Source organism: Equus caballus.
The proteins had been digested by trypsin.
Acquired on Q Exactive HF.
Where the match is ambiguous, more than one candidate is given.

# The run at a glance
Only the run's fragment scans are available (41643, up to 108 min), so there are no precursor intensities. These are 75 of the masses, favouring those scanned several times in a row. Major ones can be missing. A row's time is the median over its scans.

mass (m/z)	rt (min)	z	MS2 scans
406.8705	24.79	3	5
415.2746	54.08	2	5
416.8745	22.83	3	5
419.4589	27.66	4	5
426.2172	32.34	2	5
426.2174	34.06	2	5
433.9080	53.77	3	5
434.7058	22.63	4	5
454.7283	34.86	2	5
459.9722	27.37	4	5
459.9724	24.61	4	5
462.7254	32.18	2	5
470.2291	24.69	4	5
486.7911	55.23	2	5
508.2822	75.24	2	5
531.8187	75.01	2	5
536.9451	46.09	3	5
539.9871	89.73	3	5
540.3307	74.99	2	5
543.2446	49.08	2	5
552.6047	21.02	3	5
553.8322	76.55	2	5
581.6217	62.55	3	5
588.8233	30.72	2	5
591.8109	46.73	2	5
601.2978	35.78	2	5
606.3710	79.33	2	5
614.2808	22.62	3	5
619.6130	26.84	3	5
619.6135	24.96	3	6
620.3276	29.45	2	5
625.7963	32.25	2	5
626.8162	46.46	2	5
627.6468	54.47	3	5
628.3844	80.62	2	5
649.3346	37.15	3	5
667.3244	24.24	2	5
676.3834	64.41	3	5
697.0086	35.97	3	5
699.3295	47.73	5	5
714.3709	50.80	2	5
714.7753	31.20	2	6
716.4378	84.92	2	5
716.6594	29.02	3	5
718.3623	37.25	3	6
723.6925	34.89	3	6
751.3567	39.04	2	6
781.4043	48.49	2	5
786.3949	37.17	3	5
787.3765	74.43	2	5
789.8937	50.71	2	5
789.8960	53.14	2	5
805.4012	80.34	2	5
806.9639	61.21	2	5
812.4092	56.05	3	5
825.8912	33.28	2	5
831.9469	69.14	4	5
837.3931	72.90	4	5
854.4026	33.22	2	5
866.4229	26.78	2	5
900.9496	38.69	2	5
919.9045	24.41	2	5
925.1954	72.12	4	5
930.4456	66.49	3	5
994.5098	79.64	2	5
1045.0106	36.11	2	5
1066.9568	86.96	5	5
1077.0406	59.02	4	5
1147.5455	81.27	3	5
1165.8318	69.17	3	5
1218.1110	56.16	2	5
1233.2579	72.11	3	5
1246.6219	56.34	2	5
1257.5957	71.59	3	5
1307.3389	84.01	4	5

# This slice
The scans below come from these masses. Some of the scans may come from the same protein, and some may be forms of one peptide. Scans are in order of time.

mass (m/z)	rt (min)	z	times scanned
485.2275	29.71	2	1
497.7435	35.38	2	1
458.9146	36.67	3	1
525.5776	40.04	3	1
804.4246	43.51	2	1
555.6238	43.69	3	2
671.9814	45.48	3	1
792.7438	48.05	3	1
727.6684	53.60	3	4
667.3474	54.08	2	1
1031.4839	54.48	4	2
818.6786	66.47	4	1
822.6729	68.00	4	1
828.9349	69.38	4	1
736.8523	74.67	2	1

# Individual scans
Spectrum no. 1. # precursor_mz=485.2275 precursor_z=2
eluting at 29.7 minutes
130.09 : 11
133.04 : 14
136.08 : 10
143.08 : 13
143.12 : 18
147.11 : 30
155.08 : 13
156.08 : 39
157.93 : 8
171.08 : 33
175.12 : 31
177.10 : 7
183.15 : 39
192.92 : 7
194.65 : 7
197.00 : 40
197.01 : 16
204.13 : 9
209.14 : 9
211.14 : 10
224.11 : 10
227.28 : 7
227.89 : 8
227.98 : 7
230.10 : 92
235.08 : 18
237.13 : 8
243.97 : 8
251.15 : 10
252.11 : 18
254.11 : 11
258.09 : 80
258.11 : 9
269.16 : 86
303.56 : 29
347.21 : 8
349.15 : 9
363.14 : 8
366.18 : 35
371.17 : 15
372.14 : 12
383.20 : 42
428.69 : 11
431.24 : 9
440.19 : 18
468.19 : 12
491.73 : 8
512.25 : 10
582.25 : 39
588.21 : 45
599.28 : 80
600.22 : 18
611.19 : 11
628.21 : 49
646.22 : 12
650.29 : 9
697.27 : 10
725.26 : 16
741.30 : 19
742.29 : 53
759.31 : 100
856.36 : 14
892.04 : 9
Annotation: y6 = 759.31, y2 = 269.16, y5 = 599.28, y6-NH3 = 742.29, int. PC[+57.0215]SEN = 588.21, y3 = 383.20, a2 = 183.15, y5-NH3 = 582.25, y3-NH3 = 366.18, y6-H2O = 741.30, int. PC[+57.0215]SENH = 725.26, b3 = 371.17, C(cam) immonium = 133.04, y7 = 856.36, int. SENH = 468.19, y7^2 = 428.69, y4 = 512.25, y2-H2O = 251.15, b2 = 211.14
Assignment: LPC[+57.0215]SENHL
Posterior probability: 0.99
From: Albumin (ALB, P35747)

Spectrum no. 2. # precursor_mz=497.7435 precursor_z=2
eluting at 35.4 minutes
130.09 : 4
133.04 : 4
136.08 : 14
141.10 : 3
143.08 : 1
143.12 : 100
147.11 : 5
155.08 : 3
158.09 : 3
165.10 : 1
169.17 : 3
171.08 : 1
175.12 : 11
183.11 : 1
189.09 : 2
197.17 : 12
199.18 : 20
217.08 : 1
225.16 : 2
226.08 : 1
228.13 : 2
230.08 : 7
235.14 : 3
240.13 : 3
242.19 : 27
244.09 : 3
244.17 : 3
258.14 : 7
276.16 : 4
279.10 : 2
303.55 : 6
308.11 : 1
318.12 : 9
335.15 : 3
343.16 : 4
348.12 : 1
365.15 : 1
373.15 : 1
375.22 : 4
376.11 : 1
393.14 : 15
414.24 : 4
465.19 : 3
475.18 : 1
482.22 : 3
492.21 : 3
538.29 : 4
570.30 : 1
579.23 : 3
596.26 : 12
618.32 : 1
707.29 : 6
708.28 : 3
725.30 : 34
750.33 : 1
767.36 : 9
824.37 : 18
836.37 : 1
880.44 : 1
Annotation: a1 = 143.12, y5 = 725.30, a2 = 242.19, y6 = 824.37, y4 = 596.26, y1 = 175.12, y2-NH3 = 318.12, y5-H2O = 707.29, int. VEN = 343.16, C(cam) immonium = 133.04, y3-NH3 = 465.19, y3 = 482.22, y2 = 335.15, y1-NH3 = 158.09, y4-NH3 = 579.23, int. EN = 244.09, y5-NH3 = 708.28, int. EN-H2O = 226.08, int. FC[+57.0215] = 308.11
Assignment: [+57.0215]-LVENFC[+57.0215]R
Posterior probability: 0.90
From: Prothrombin (F2, F7BFJ1)

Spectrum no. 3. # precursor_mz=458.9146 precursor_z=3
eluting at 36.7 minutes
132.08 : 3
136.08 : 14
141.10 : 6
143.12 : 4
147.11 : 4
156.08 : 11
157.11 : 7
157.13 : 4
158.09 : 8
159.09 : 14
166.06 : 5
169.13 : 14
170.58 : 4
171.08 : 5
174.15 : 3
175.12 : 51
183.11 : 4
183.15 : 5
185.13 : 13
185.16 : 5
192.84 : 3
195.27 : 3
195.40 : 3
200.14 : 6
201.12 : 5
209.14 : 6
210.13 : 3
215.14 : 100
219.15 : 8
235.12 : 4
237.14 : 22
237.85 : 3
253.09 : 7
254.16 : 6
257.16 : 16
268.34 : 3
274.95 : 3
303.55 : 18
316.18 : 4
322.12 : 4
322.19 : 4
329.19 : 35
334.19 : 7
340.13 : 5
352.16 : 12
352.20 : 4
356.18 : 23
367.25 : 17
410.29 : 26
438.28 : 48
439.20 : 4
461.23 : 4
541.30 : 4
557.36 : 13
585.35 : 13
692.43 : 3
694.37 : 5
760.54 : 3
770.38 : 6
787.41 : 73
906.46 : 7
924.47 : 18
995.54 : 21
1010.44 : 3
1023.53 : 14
Annotation: y2 = 215.14, b7 = 787.41, b3-H2O^2 = 175.12, b4 = 438.28, a4 = 410.29, b2-NH3 = 237.14, a9 = 995.54, b8 = 924.47, b3 = 367.25, b9 = 1023.53, a5 = 557.36, b5 = 585.35, int. IA = 185.13, int. DHV = 352.16, y3-H2O = 334.19, int. DH = 253.09, b8-H2O = 906.46, b7-NH3 = 770.38, b2 = 254.16, int. SDH = 340.13, y3 = 352.20, int. HP = 235.12, int. IA-CO = 157.13, int. SDHV = 439.20, int. SDH-H2O = 322.12
Assignment: RPIAFSDHVHPV
Posterior probability: 0.99
From: Prothrombin (F2, F7BFJ1)

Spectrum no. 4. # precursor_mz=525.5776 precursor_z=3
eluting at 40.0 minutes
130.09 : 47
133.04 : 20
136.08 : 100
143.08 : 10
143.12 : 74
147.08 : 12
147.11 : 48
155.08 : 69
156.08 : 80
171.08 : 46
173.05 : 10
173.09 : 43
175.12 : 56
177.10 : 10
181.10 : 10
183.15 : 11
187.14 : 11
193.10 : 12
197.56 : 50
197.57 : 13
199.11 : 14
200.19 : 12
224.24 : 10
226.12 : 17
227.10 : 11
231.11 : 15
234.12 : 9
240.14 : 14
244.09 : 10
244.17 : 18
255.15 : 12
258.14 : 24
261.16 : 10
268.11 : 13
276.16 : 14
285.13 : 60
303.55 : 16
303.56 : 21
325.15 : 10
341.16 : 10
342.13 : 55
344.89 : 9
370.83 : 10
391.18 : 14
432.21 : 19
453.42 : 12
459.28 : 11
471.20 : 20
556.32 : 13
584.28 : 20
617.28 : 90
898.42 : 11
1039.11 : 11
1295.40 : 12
Annotation: y5 = 617.28, b2 = 285.13, int. PED = 342.13, y1 = 147.11, y1-NH3 = 130.09, y2-H2O = 258.14, b4 = 471.20, C(cam) immonium = 133.04, b5 = 584.28, y3 = 391.18, y2 = 276.16
Assignment: FHADIC[+57.0215]TLPEDEK
Posterior probability: 0.99
From: Albumin (ALB, P35747)

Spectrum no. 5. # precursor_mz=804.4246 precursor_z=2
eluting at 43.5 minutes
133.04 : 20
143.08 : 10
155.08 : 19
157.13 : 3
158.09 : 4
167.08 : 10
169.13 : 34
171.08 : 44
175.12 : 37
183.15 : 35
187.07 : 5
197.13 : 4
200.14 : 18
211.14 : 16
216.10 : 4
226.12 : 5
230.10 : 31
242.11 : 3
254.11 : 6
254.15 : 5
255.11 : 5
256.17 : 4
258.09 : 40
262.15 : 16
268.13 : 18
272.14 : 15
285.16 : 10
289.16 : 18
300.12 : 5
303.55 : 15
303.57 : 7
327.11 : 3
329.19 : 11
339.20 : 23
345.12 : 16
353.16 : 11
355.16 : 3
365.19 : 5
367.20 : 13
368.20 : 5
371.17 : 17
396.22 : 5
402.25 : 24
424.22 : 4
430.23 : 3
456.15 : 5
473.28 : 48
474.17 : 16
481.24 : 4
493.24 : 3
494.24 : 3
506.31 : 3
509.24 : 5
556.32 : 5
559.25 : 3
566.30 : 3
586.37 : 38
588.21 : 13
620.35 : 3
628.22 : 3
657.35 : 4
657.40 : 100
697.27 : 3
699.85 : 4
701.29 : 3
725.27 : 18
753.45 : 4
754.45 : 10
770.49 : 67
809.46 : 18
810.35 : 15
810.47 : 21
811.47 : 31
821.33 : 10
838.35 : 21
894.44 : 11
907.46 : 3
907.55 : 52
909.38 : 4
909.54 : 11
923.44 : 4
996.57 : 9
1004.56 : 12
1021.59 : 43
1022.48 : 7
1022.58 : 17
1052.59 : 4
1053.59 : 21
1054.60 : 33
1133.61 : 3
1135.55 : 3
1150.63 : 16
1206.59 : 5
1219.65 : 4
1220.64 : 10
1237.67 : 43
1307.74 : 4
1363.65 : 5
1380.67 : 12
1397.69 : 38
Against scan 1, the neutral mass is about 638.39 Da heavier. The peaks in common include that scan's b2 and b3. Shifted by that mass: that scan's y2 to 907.55 (y8 here), y3 to 1021.59 (y9 here), y4 to 1150.63 (y10 here), y5 to 1237.67 (y11 here), y6 to 1397.69 (y12 here).
Annotation: y6 = 657.40, y7 = 770.49, y8 = 907.55, y4 = 473.28, y9 = 1021.59, y11 = 1237.67, int. PC[+57.0215] = 258.09, y5 = 586.37, y12 = 1397.69, y1 = 175.12, a2 = 183.15, int. PC[+57.0215]-CO = 230.10, y3 = 402.25, b7 = 838.35, C(cam) immonium = 133.04, int. PC[+57.0215]SENH = 725.27, y2 = 289.16, b3 = 371.17, int. PC[+57.0215]S = 345.12, int. PC[+57.0215]SE = 474.17, b2 = 211.14, y10 = 1150.63, a7 = 810.35, y2-NH3 = 272.14, int. PC[+57.0215]SEN = 588.21, y9-NH3 = 1004.56, y12-NH3 = 1380.67, b3-H2O = 353.16, b7-NH3 = 821.33, y11-NH3 = 1220.64, b9 = 1022.48, b11 = 1206.59, int. NHL = 365.19, y1-NH3 = 158.09, int. ALA = 256.17, y11-H2O = 1219.65, b6 = 701.29, int. ENHL = 494.24, b10 = 1135.55, int. PC[+57.0215]S-H2O = 327.11, y10-NH3 = 1133.61
Assignment: LPC[+57.0215]SENHLALALNR
Posterior probability: 0.99
From: Albumin (ALB, P35747)

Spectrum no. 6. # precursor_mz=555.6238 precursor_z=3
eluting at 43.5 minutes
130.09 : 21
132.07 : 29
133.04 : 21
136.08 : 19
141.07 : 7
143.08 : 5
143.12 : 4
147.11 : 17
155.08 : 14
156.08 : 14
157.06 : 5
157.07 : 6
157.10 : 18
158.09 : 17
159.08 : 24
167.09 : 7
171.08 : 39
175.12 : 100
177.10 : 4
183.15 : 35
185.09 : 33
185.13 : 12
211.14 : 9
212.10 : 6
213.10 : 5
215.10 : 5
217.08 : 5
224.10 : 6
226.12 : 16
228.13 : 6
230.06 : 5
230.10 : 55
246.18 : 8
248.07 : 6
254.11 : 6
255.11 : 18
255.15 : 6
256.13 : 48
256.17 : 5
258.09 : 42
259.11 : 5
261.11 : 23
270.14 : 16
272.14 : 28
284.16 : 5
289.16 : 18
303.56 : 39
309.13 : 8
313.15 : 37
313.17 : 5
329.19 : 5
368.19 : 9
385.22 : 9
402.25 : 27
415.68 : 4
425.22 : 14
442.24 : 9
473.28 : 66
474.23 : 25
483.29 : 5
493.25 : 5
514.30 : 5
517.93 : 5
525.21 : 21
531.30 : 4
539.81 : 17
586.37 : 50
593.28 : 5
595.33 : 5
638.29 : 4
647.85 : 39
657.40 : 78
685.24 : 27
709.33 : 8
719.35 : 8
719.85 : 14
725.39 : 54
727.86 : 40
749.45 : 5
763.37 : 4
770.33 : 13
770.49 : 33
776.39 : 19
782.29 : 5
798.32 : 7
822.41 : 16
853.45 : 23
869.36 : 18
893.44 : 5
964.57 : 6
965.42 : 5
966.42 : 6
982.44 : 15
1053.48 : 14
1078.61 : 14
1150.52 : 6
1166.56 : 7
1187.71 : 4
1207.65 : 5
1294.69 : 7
Against scan 5, this peptide measures about 57.01 Da heavier. Recurring here: scan 5's b2, y1, y2, y3, y4, y5, y6 and y7. Moved by the same mass: scan 5's y8 to 964.57, y9 to 1078.61, y10 to 1207.65, y11 to 1294.69.
Annotation: y1 = 175.12, y6 = 657.40, y4 = 473.28, y5 = 586.37, y12^2 = 727.86, y11^2 = 647.85, a2 = 183.15, y7 = 770.49, y2-NH3 = 272.14, y3 = 402.25, C(cam) immonium = 133.04, int. SENH[+57.0215] = 525.21, y13^2 = 776.39, y2 = 289.16, y1-NH3 = 158.09, y9^2 = 539.81, y9 = 1078.61, b2 = 211.14, y3-NH3 = 385.22, y12-NH3^2 = 719.35, y11 = 1294.69, y8 = 964.57, int. ALA = 256.17, y13^3 = 517.93, y10-H2O^2 = 595.33, int. PC[+57.0215]SENH[+57.0215] = 782.29, int. NH[+57.0215]LA = 493.25, y10 = 1207.65, y9-NH3^2 = 531.30
Assignment: LPC[+57.0215]SENH[+57.0215]LALALNR
Posterior probability: 0.90
From: Albumin (ALB, P35747)

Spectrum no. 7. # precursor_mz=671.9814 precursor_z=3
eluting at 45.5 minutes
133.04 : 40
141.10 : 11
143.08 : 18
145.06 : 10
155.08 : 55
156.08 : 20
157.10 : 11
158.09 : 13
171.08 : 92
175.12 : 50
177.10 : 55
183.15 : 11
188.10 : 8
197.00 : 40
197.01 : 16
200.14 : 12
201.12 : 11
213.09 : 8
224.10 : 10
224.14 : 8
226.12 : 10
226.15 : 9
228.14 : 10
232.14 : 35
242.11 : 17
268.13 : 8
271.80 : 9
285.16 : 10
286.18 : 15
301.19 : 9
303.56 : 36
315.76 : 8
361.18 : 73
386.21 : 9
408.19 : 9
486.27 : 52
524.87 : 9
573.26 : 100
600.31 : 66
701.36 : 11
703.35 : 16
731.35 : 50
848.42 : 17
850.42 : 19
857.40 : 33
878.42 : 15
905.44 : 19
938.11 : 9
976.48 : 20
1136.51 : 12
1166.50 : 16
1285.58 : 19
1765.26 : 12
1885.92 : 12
Annotation: y5 = 573.26, y3 = 361.18, b5 = 600.31, b4 = 486.27, y1 = 175.12, b6 = 731.35, C(cam) immonium = 133.04, y2 = 232.14, y9 = 976.48, a7 = 850.42, y8 = 905.44, y7 = 848.42, a6 = 703.35, b10 = 1166.50, b7 = 878.42, y1-NH3 = 158.09, y10 = 1136.51, y6 = 701.36, int. PD = 213.09
Assignment: RITDNMFC[+57.0215]AGFKPDEGR
Posterior probability: 0.99
From: Prothrombin (F2, F7BFJ1)

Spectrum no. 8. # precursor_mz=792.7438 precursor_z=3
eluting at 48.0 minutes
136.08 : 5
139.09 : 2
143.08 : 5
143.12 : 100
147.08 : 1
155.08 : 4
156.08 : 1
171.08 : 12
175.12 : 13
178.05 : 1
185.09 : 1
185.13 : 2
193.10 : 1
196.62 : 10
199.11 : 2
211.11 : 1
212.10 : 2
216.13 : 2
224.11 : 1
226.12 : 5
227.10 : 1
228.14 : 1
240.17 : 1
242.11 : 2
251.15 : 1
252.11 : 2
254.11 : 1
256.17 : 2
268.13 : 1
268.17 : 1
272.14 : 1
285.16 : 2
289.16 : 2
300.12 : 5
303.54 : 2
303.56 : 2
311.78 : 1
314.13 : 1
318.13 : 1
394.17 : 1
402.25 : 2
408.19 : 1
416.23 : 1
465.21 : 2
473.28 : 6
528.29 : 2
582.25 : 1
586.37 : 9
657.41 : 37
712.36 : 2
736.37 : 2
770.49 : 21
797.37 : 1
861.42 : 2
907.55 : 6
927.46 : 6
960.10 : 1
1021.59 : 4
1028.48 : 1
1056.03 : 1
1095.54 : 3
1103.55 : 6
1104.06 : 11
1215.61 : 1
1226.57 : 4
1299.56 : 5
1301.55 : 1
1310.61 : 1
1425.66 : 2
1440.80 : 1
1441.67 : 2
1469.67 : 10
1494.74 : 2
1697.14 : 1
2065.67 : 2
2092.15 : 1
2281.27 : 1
Against scan 6, the neutral mass is about 711.36 Da heavier. Shared peaks include scan 6's y1, y2, y3, y4, y5, y6 and y7.
Annotation: a1 = 143.12, y6 = 657.41, y7 = 770.49, y1 = 175.12, y19^2 isotope = 1104.06, b12 = 1469.67, y5 = 586.37, y19^2 = 1103.55, y4 = 473.28, y8 = 907.55, y9 = 1021.59, int. NH = 252.11, int. ALA = 256.17, int. PE-CO = 199.11, y3 = 402.25, y2 = 289.16, int. LA = 185.13, a12 = 1441.67, int. PESERL = 712.36, y13 = 1494.74, int. NH-CO = 224.11, int. LN = 228.14, a2 = 240.17, int. HL = 251.15, b2 = 268.17, int. PE = 227.10, int. PES = 314.13, y2-NH3 = 272.14
Assignment: [+57.0215]-LPESERLPC[+57.0215]SENHLALALNR
Posterior probability: 0.90
From: Albumin (ALB, P35747)

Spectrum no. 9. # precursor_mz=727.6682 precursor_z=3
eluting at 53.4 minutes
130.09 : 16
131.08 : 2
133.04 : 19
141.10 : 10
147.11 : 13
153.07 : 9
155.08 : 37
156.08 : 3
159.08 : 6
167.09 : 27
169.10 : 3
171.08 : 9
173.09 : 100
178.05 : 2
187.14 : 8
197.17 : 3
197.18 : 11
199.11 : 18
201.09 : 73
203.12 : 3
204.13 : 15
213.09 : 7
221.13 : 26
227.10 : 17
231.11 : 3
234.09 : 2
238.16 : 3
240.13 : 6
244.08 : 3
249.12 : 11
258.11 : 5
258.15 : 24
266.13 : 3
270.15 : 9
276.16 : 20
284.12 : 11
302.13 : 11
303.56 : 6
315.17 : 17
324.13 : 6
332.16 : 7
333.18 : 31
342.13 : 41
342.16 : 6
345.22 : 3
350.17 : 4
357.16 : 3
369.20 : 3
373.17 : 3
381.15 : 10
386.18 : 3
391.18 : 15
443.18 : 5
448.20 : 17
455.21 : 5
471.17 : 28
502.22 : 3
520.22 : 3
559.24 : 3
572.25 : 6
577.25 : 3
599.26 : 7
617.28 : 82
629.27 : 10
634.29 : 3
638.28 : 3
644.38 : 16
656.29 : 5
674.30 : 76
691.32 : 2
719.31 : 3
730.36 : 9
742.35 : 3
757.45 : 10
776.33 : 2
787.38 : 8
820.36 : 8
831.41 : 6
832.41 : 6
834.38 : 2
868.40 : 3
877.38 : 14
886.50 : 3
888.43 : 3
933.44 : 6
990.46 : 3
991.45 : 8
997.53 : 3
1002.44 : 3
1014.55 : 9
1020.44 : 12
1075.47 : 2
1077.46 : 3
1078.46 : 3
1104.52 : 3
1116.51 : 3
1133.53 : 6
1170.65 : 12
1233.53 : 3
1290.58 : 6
Relative to scan 4, this peptide measures about 606.27 Da heavier. The peaks in common include that scan's y1, y2, y3 and y5. Moved by the same mass: that scan's b4 to 1077.46 (b9 here).
Annotation: a2 = 173.09, y5 = 617.28, b2 = 201.09, int. PED = 342.13, int. PEDE = 471.17, y2-H2O = 258.15, y2 = 276.16, C(cam) immonium = 133.04, y1-NH3 = 130.09, y3 = 391.18, y1 = 147.11, b3-H2O = 284.12, b3 = 302.13, int. H[+57.0215]AD = 381.15, y6 = 730.36, y8 = 991.45, int. TFT-H2O = 332.16, y5-H2O = 599.26, y7 isotope = 832.41, y11 = 1290.58, y7 = 831.41, int. LPED = 455.21, int. TFT = 350.17, y4 = 520.22, b9 isotope = 1078.46, y4-H2O = 502.22, b9 = 1077.46, y9 = 1104.52, y3-H2O = 373.17
Assignment: AETFTFH[+57.0215]ADIC[+57.0215]TLPEDEK
Posterior probability: 0.55
Next best: AETFTFHAD[+57.0215]IC[+57.0215]TLPEDEK - 0.10
These differ only in where the modification sits.
From: Albumin (ALB, P35747), if the peptide is right

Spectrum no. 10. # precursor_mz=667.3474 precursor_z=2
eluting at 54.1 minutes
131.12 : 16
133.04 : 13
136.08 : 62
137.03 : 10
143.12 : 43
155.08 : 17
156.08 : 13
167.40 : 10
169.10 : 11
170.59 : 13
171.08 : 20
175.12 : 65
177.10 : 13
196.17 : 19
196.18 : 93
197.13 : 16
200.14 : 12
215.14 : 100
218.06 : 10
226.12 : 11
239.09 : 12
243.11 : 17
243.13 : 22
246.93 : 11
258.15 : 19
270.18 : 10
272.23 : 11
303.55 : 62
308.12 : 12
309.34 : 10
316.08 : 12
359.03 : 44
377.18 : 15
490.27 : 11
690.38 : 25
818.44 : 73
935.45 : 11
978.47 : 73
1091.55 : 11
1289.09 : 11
Annotation: a2 = 215.14, y8 = 818.44, y9 = 978.47, y1 = 175.12, y6 = 690.38, b2 = 243.13, y3 = 377.18, C(cam) immonium = 133.04, y4 = 490.27, y10 = 1091.55
Assignment: ELLC[+57.0215]GASLISDR
Posterior probability: 0.99
From: Prothrombin (F2, F7BFJ1)

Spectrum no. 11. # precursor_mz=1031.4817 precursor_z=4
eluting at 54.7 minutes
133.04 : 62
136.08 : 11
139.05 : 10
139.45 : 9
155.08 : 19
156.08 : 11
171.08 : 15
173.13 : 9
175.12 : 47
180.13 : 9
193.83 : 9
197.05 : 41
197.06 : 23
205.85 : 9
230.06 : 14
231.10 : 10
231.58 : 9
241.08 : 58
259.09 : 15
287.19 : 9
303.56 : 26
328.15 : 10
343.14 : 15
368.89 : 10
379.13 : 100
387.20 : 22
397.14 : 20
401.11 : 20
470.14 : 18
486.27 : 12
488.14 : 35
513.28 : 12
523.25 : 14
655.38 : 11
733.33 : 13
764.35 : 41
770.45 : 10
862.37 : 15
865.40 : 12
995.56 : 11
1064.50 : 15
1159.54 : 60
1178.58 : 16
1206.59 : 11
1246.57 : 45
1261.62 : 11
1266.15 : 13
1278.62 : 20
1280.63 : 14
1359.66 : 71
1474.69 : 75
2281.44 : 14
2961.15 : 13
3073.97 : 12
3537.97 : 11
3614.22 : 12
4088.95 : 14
Annotation: y13 = 1474.69, y12 = 1359.66, C(cam) immonium = 133.04, y10 = 1159.54, b2-H2O = 241.08, y1 = 175.12, y11 = 1246.57, b4-H2O = 488.14, y3 = 387.20, b3-H2O = 401.11, b2 = 259.09, y19^2 = 1064.50, y7 = 862.37, y6 = 733.33, y4 = 486.27, Y immonium = 136.08, a2 = 231.10
Assignment: EEC[+57.0215]SIPVC[+57.0215]GGHGVTAQLTPYSSSTKN[+0.9840]LSPSLESC[+57.0215]VPDR at M+2
Posterior probability: 0.90
From: Prothrombin (F2, F7BFJ1)

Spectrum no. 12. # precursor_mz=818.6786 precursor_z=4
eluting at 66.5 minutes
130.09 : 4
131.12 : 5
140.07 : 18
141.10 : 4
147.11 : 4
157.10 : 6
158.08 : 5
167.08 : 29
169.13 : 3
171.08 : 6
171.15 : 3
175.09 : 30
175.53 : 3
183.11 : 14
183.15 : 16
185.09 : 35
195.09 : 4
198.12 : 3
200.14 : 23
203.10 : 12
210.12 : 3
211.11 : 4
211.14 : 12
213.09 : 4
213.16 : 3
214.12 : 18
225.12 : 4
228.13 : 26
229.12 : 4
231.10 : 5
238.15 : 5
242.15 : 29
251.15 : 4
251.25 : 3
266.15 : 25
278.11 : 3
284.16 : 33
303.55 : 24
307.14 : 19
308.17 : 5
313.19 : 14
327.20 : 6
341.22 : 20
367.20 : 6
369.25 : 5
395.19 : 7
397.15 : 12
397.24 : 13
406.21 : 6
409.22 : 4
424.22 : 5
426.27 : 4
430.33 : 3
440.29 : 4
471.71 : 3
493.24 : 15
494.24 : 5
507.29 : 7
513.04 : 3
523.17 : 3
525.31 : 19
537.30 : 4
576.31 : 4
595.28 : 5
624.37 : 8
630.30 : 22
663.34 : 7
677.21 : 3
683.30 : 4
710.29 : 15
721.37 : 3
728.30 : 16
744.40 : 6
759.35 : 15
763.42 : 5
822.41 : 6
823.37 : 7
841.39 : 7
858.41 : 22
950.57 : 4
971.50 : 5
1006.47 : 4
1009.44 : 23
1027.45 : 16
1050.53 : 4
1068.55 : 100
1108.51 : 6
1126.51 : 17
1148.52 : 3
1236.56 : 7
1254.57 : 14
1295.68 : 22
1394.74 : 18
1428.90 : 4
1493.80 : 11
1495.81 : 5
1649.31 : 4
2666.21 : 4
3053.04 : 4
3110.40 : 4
Annotation: y9 = 1068.55, int. PSV = 284.16, int. PSV-H2O = 266.15, b9-H2O = 1009.44, y7 = 858.41, y11 = 1295.68, y5 = 630.30, int. VLQ = 341.22, y2 = 307.14, int. PSVLQ = 525.31, y12 = 1394.74, b10 = 1126.51, b9 = 1027.45, b6 = 728.30, y4 = 493.24, y6 = 759.35, b6-H2O = 710.29, int. VVN = 313.19, b11 = 1254.57, int. PSVL = 397.24, a2 = 203.10, y13 = 1493.80, int. PSVLQV = 624.37, b7-H2O = 823.37, b11-H2O = 1236.56, b7 = 841.39, int. PIVEHS = 663.34, int. QVV = 327.20, b10-H2O = 1108.51, y3 = 406.21, y8 = 971.50, b2 = 231.10, int. GHI = 308.17, y9-H2O = 1050.53, int. PIVEH = 576.31, int. VLQV = 440.29, y1-NH3 = 130.09, int. TGHI = 409.22, int. VVNL = 426.27, b2-H2O = 213.09, y1 = 147.11
Assignment: ETW[+15.9949]TGHIGEVQPSVLQVVNLPIVEHSVC[+57.0215]K
Posterior probability: 0.65
Next best: ETWTGH[+15.9949]IGEVQPSVLQVVNLPIVEHSVC[+57.0215]K - 0.10
These differ only in where the modification sits.
From: Prothrombin (F2, F7BFJ1), if the peptide is right

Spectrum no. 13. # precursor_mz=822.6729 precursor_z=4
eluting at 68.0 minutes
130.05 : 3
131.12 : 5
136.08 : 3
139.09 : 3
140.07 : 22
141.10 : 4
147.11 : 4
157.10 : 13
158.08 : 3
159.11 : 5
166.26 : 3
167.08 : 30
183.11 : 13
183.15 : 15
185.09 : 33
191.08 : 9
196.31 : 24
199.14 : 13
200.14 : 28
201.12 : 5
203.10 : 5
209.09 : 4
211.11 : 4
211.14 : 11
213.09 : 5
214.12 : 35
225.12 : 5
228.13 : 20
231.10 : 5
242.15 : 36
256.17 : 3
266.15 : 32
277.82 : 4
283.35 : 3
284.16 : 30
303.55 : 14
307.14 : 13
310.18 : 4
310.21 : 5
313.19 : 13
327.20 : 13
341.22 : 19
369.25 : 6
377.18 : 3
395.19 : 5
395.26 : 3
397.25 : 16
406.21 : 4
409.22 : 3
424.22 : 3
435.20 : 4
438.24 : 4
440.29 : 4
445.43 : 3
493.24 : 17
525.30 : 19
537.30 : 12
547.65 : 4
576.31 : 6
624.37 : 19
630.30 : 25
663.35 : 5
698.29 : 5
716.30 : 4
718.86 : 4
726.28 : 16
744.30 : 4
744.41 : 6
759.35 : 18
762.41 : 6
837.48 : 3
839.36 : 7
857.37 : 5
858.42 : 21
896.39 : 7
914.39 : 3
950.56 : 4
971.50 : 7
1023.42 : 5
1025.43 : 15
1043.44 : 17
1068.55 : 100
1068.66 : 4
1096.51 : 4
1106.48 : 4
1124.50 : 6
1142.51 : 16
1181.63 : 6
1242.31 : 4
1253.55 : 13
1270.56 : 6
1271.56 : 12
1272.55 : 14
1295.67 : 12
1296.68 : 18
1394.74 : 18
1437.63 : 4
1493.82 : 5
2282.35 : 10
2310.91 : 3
Annotation: y9 = 1068.55, int. PSV-H2O = 266.15, int. PSV = 284.16, y5 = 630.30, y7 = 858.42, int. PSVLQV = 624.37, int. PSVLQ = 525.30, int. VLQ = 341.22, y6 = 759.35, y12 = 1394.74, y4 = 493.24, b9 = 1043.44, int. PSVL = 397.25, b6-H2O = 726.28, b10 = 1142.51, b9-H2O = 1025.43, int. VVN = 313.19, int. QVV = 327.20, b11-NH3 = 1253.55, y2 = 307.14, y11 = 1295.67, b8-H2O = 896.39, y8 = 971.50, b7-H2O = 839.36, y10 = 1181.63, int. PIVEH = 576.31, b10-H2O = 1124.50, b11 = 1270.56, a2 = 203.10, b2 = 231.10, int. PIV = 310.21, b7 = 857.37, int. PIVEHS = 663.35, y13 = 1493.82, b2-H2O = 213.09, int. VLQV = 440.29, a6 = 716.30, b6 = 744.30, y3 = 406.21, y1 = 147.11, b13-NH3 = 1437.63, int. TGHI = 409.22, b8 = 914.39
Assignment: ETW[+31.9898]TGHIGEVQPSVLQVVNLPIVEHSVC[+57.0215]K
Posterior probability: 0.80
From: Prothrombin (F2, F7BFJ1), if the peptide is right

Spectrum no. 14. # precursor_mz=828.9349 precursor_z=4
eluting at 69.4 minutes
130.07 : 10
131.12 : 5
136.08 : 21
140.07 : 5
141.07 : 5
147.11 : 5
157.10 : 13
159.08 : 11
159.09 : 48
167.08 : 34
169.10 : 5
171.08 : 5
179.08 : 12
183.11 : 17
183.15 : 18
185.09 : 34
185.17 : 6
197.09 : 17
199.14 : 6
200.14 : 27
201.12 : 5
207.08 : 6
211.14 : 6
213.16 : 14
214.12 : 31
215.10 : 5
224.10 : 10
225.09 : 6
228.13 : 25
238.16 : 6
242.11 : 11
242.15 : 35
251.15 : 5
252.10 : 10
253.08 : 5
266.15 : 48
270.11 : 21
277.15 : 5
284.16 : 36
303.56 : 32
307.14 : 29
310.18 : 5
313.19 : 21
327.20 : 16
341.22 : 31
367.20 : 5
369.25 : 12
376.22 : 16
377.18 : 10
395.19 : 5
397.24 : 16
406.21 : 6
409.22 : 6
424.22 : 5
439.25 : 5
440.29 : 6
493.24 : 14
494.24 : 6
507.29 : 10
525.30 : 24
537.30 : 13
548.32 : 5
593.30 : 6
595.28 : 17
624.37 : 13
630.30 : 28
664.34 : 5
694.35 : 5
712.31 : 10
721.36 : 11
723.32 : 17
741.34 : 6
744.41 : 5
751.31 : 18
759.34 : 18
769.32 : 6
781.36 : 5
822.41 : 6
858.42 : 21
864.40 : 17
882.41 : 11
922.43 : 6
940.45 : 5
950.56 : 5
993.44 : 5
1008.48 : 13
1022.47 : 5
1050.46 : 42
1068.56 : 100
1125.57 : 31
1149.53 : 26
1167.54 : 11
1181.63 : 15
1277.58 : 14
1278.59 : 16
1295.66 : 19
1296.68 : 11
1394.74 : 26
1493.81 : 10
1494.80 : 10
Annotation: y9 = 1068.56, W immonium = 159.09, int. PSV-H2O = 266.15, b9-H2O = 1050.46, int. PSV = 284.16, int. VLQ = 341.22, y2 = 307.14, y5 = 630.30, b10-H2O = 1149.53, y12 = 1394.74, int. PSVLQ = 525.30, y7 = 858.42, int. VVN = 313.19, b2-H2O = 270.11, y11 = 1295.66, y6 = 759.34, b6-H2O = 751.31, b7-H2O = 864.40, int. PSVL = 397.24, int. QVV = 327.20, b11-NH3 = 1278.59, y10 = 1181.63, y4 = 493.24, b11-H2O = 1277.58, int. PSVLQV = 624.37, b7 = 882.41, a1 = 159.08, b10 = 1167.54, y13 = 1493.81, b27-H2O^2 = 1494.80, y3 = 406.21, int. TGHI = 409.22, int. VLQV = 440.29, y6-H2O = 741.34, b6 = 769.32, y1 = 147.11, int. PIVE = 439.25, b14-NH3^2 = 781.36
Assignment: E[+57.0215]TWTGHIGEVQPSVLQVVNLPIVEHSVC[+57.0215]K
Posterior probability: 0.35
Next best: [+57.0215]-ETWTGHIGEVQPSVLQVVNLPIVEHSVC[+57.0215]K - 0.25; ETWTGH[+57.0215]IGEVQPSVLQVVNLPIVEHSVC[+57.0215]K - 0.05
These differ only in where the modification sits.
From: Prothrombin (F2, F7BFJ1), if the peptide is right

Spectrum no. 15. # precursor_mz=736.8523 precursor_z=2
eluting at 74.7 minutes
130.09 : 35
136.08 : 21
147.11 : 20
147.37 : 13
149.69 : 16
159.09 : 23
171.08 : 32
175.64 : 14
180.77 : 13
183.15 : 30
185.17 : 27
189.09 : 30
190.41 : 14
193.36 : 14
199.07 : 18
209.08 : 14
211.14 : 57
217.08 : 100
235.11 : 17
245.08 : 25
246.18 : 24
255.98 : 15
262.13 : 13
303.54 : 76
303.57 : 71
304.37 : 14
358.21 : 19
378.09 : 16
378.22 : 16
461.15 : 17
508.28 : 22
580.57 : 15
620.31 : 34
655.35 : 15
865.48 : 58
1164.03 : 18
Annotation: b2 = 217.08, y7 = 865.48, y1-NH3 = 130.09, y10-NH3^2 = 620.31, a2 = 189.09, y2 = 246.18, y4 = 508.28, y1 = 147.11, int. FPL = 358.21, b2-H2O = 199.07, b4 = 461.15, y5 = 655.35
Assignment: TDEDFPLFFDVK
Posterior probability: 0.99
From: Prothrombin (F2, F7BFJ1)

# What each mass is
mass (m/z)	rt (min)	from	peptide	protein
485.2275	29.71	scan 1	LPC[+57.0215]SENHL	ALB
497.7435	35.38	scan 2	[+57.0215]-LVENFC[+57.0215]R	Prothrombin (F7BFJ1)
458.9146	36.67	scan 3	RPIAFSDHVHPV	Prothrombin (F7BFJ1)
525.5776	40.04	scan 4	FHADIC[+57.0215]TLPEDEK	ALB
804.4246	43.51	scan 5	LPC[+57.0215]SENHLALALNR	ALB
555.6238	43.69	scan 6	LPC[+57.0215]SENH[+57.0215]LALALNR	ALB
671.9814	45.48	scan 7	RITDNMFC[+57.0215]AGFKPDEGR	Prothrombin (F7BFJ1)
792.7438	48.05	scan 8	[+57.0215]-LPESERLPC[+57.0215]SENHLALALNR	ALB
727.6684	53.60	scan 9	AETFTFH[+57.0215]ADIC[+57.0215]TLPEDEK (uncertain)	ALB, if the peptide is right
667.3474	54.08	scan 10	ELLC[+57.0215]GASLISDR	Prothrombin (F7BFJ1)
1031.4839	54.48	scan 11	EEC[+57.0215]SIPVC[+57.0215]GGHGVTAQLTPYSSSTKN[+0.9840]LSPSLESC[+57.0215]VPDR at M+2	Prothrombin (F7BFJ1)
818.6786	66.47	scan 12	ETW[+15.9949]TGHIGEVQPSVLQVVNLPIVEHSVC[+57.0215]K (uncertain)	Prothrombin (F7BFJ1), if the peptide is right
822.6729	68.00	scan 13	ETW[+31.9898]TGHIGEVQPSVLQVVNLPIVEHSVC[+57.0215]K (uncertain)	Prothrombin (F7BFJ1), if the peptide is right
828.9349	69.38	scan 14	E[+57.0215]TWTGHIGEVQPSVLQVVNLPIVEHSVC[+57.0215]K (only a guess)	Prothrombin (F7BFJ1), if the peptide is right
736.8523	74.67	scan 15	TDEDFPLFFDVK	Prothrombin (F7BFJ1)

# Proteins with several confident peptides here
- Scans 1, 4, 5, 6 and 8: 4 peptides of Albumin (ALB, P35747). These scans cover residues 463-482 and 532-544 of its 607 residues. Scan 9 may belong here too.
- Scans 2, 3, 7, 10, 11 and 15: 6 peptides of Prothrombin (F2, F7BFJ1). These scans cover residues 180-217, 257-263, 316-327, 388-399, 470-481 and 543-559 of its 622 residues. Scans 12, 13 and 14 may belong here too.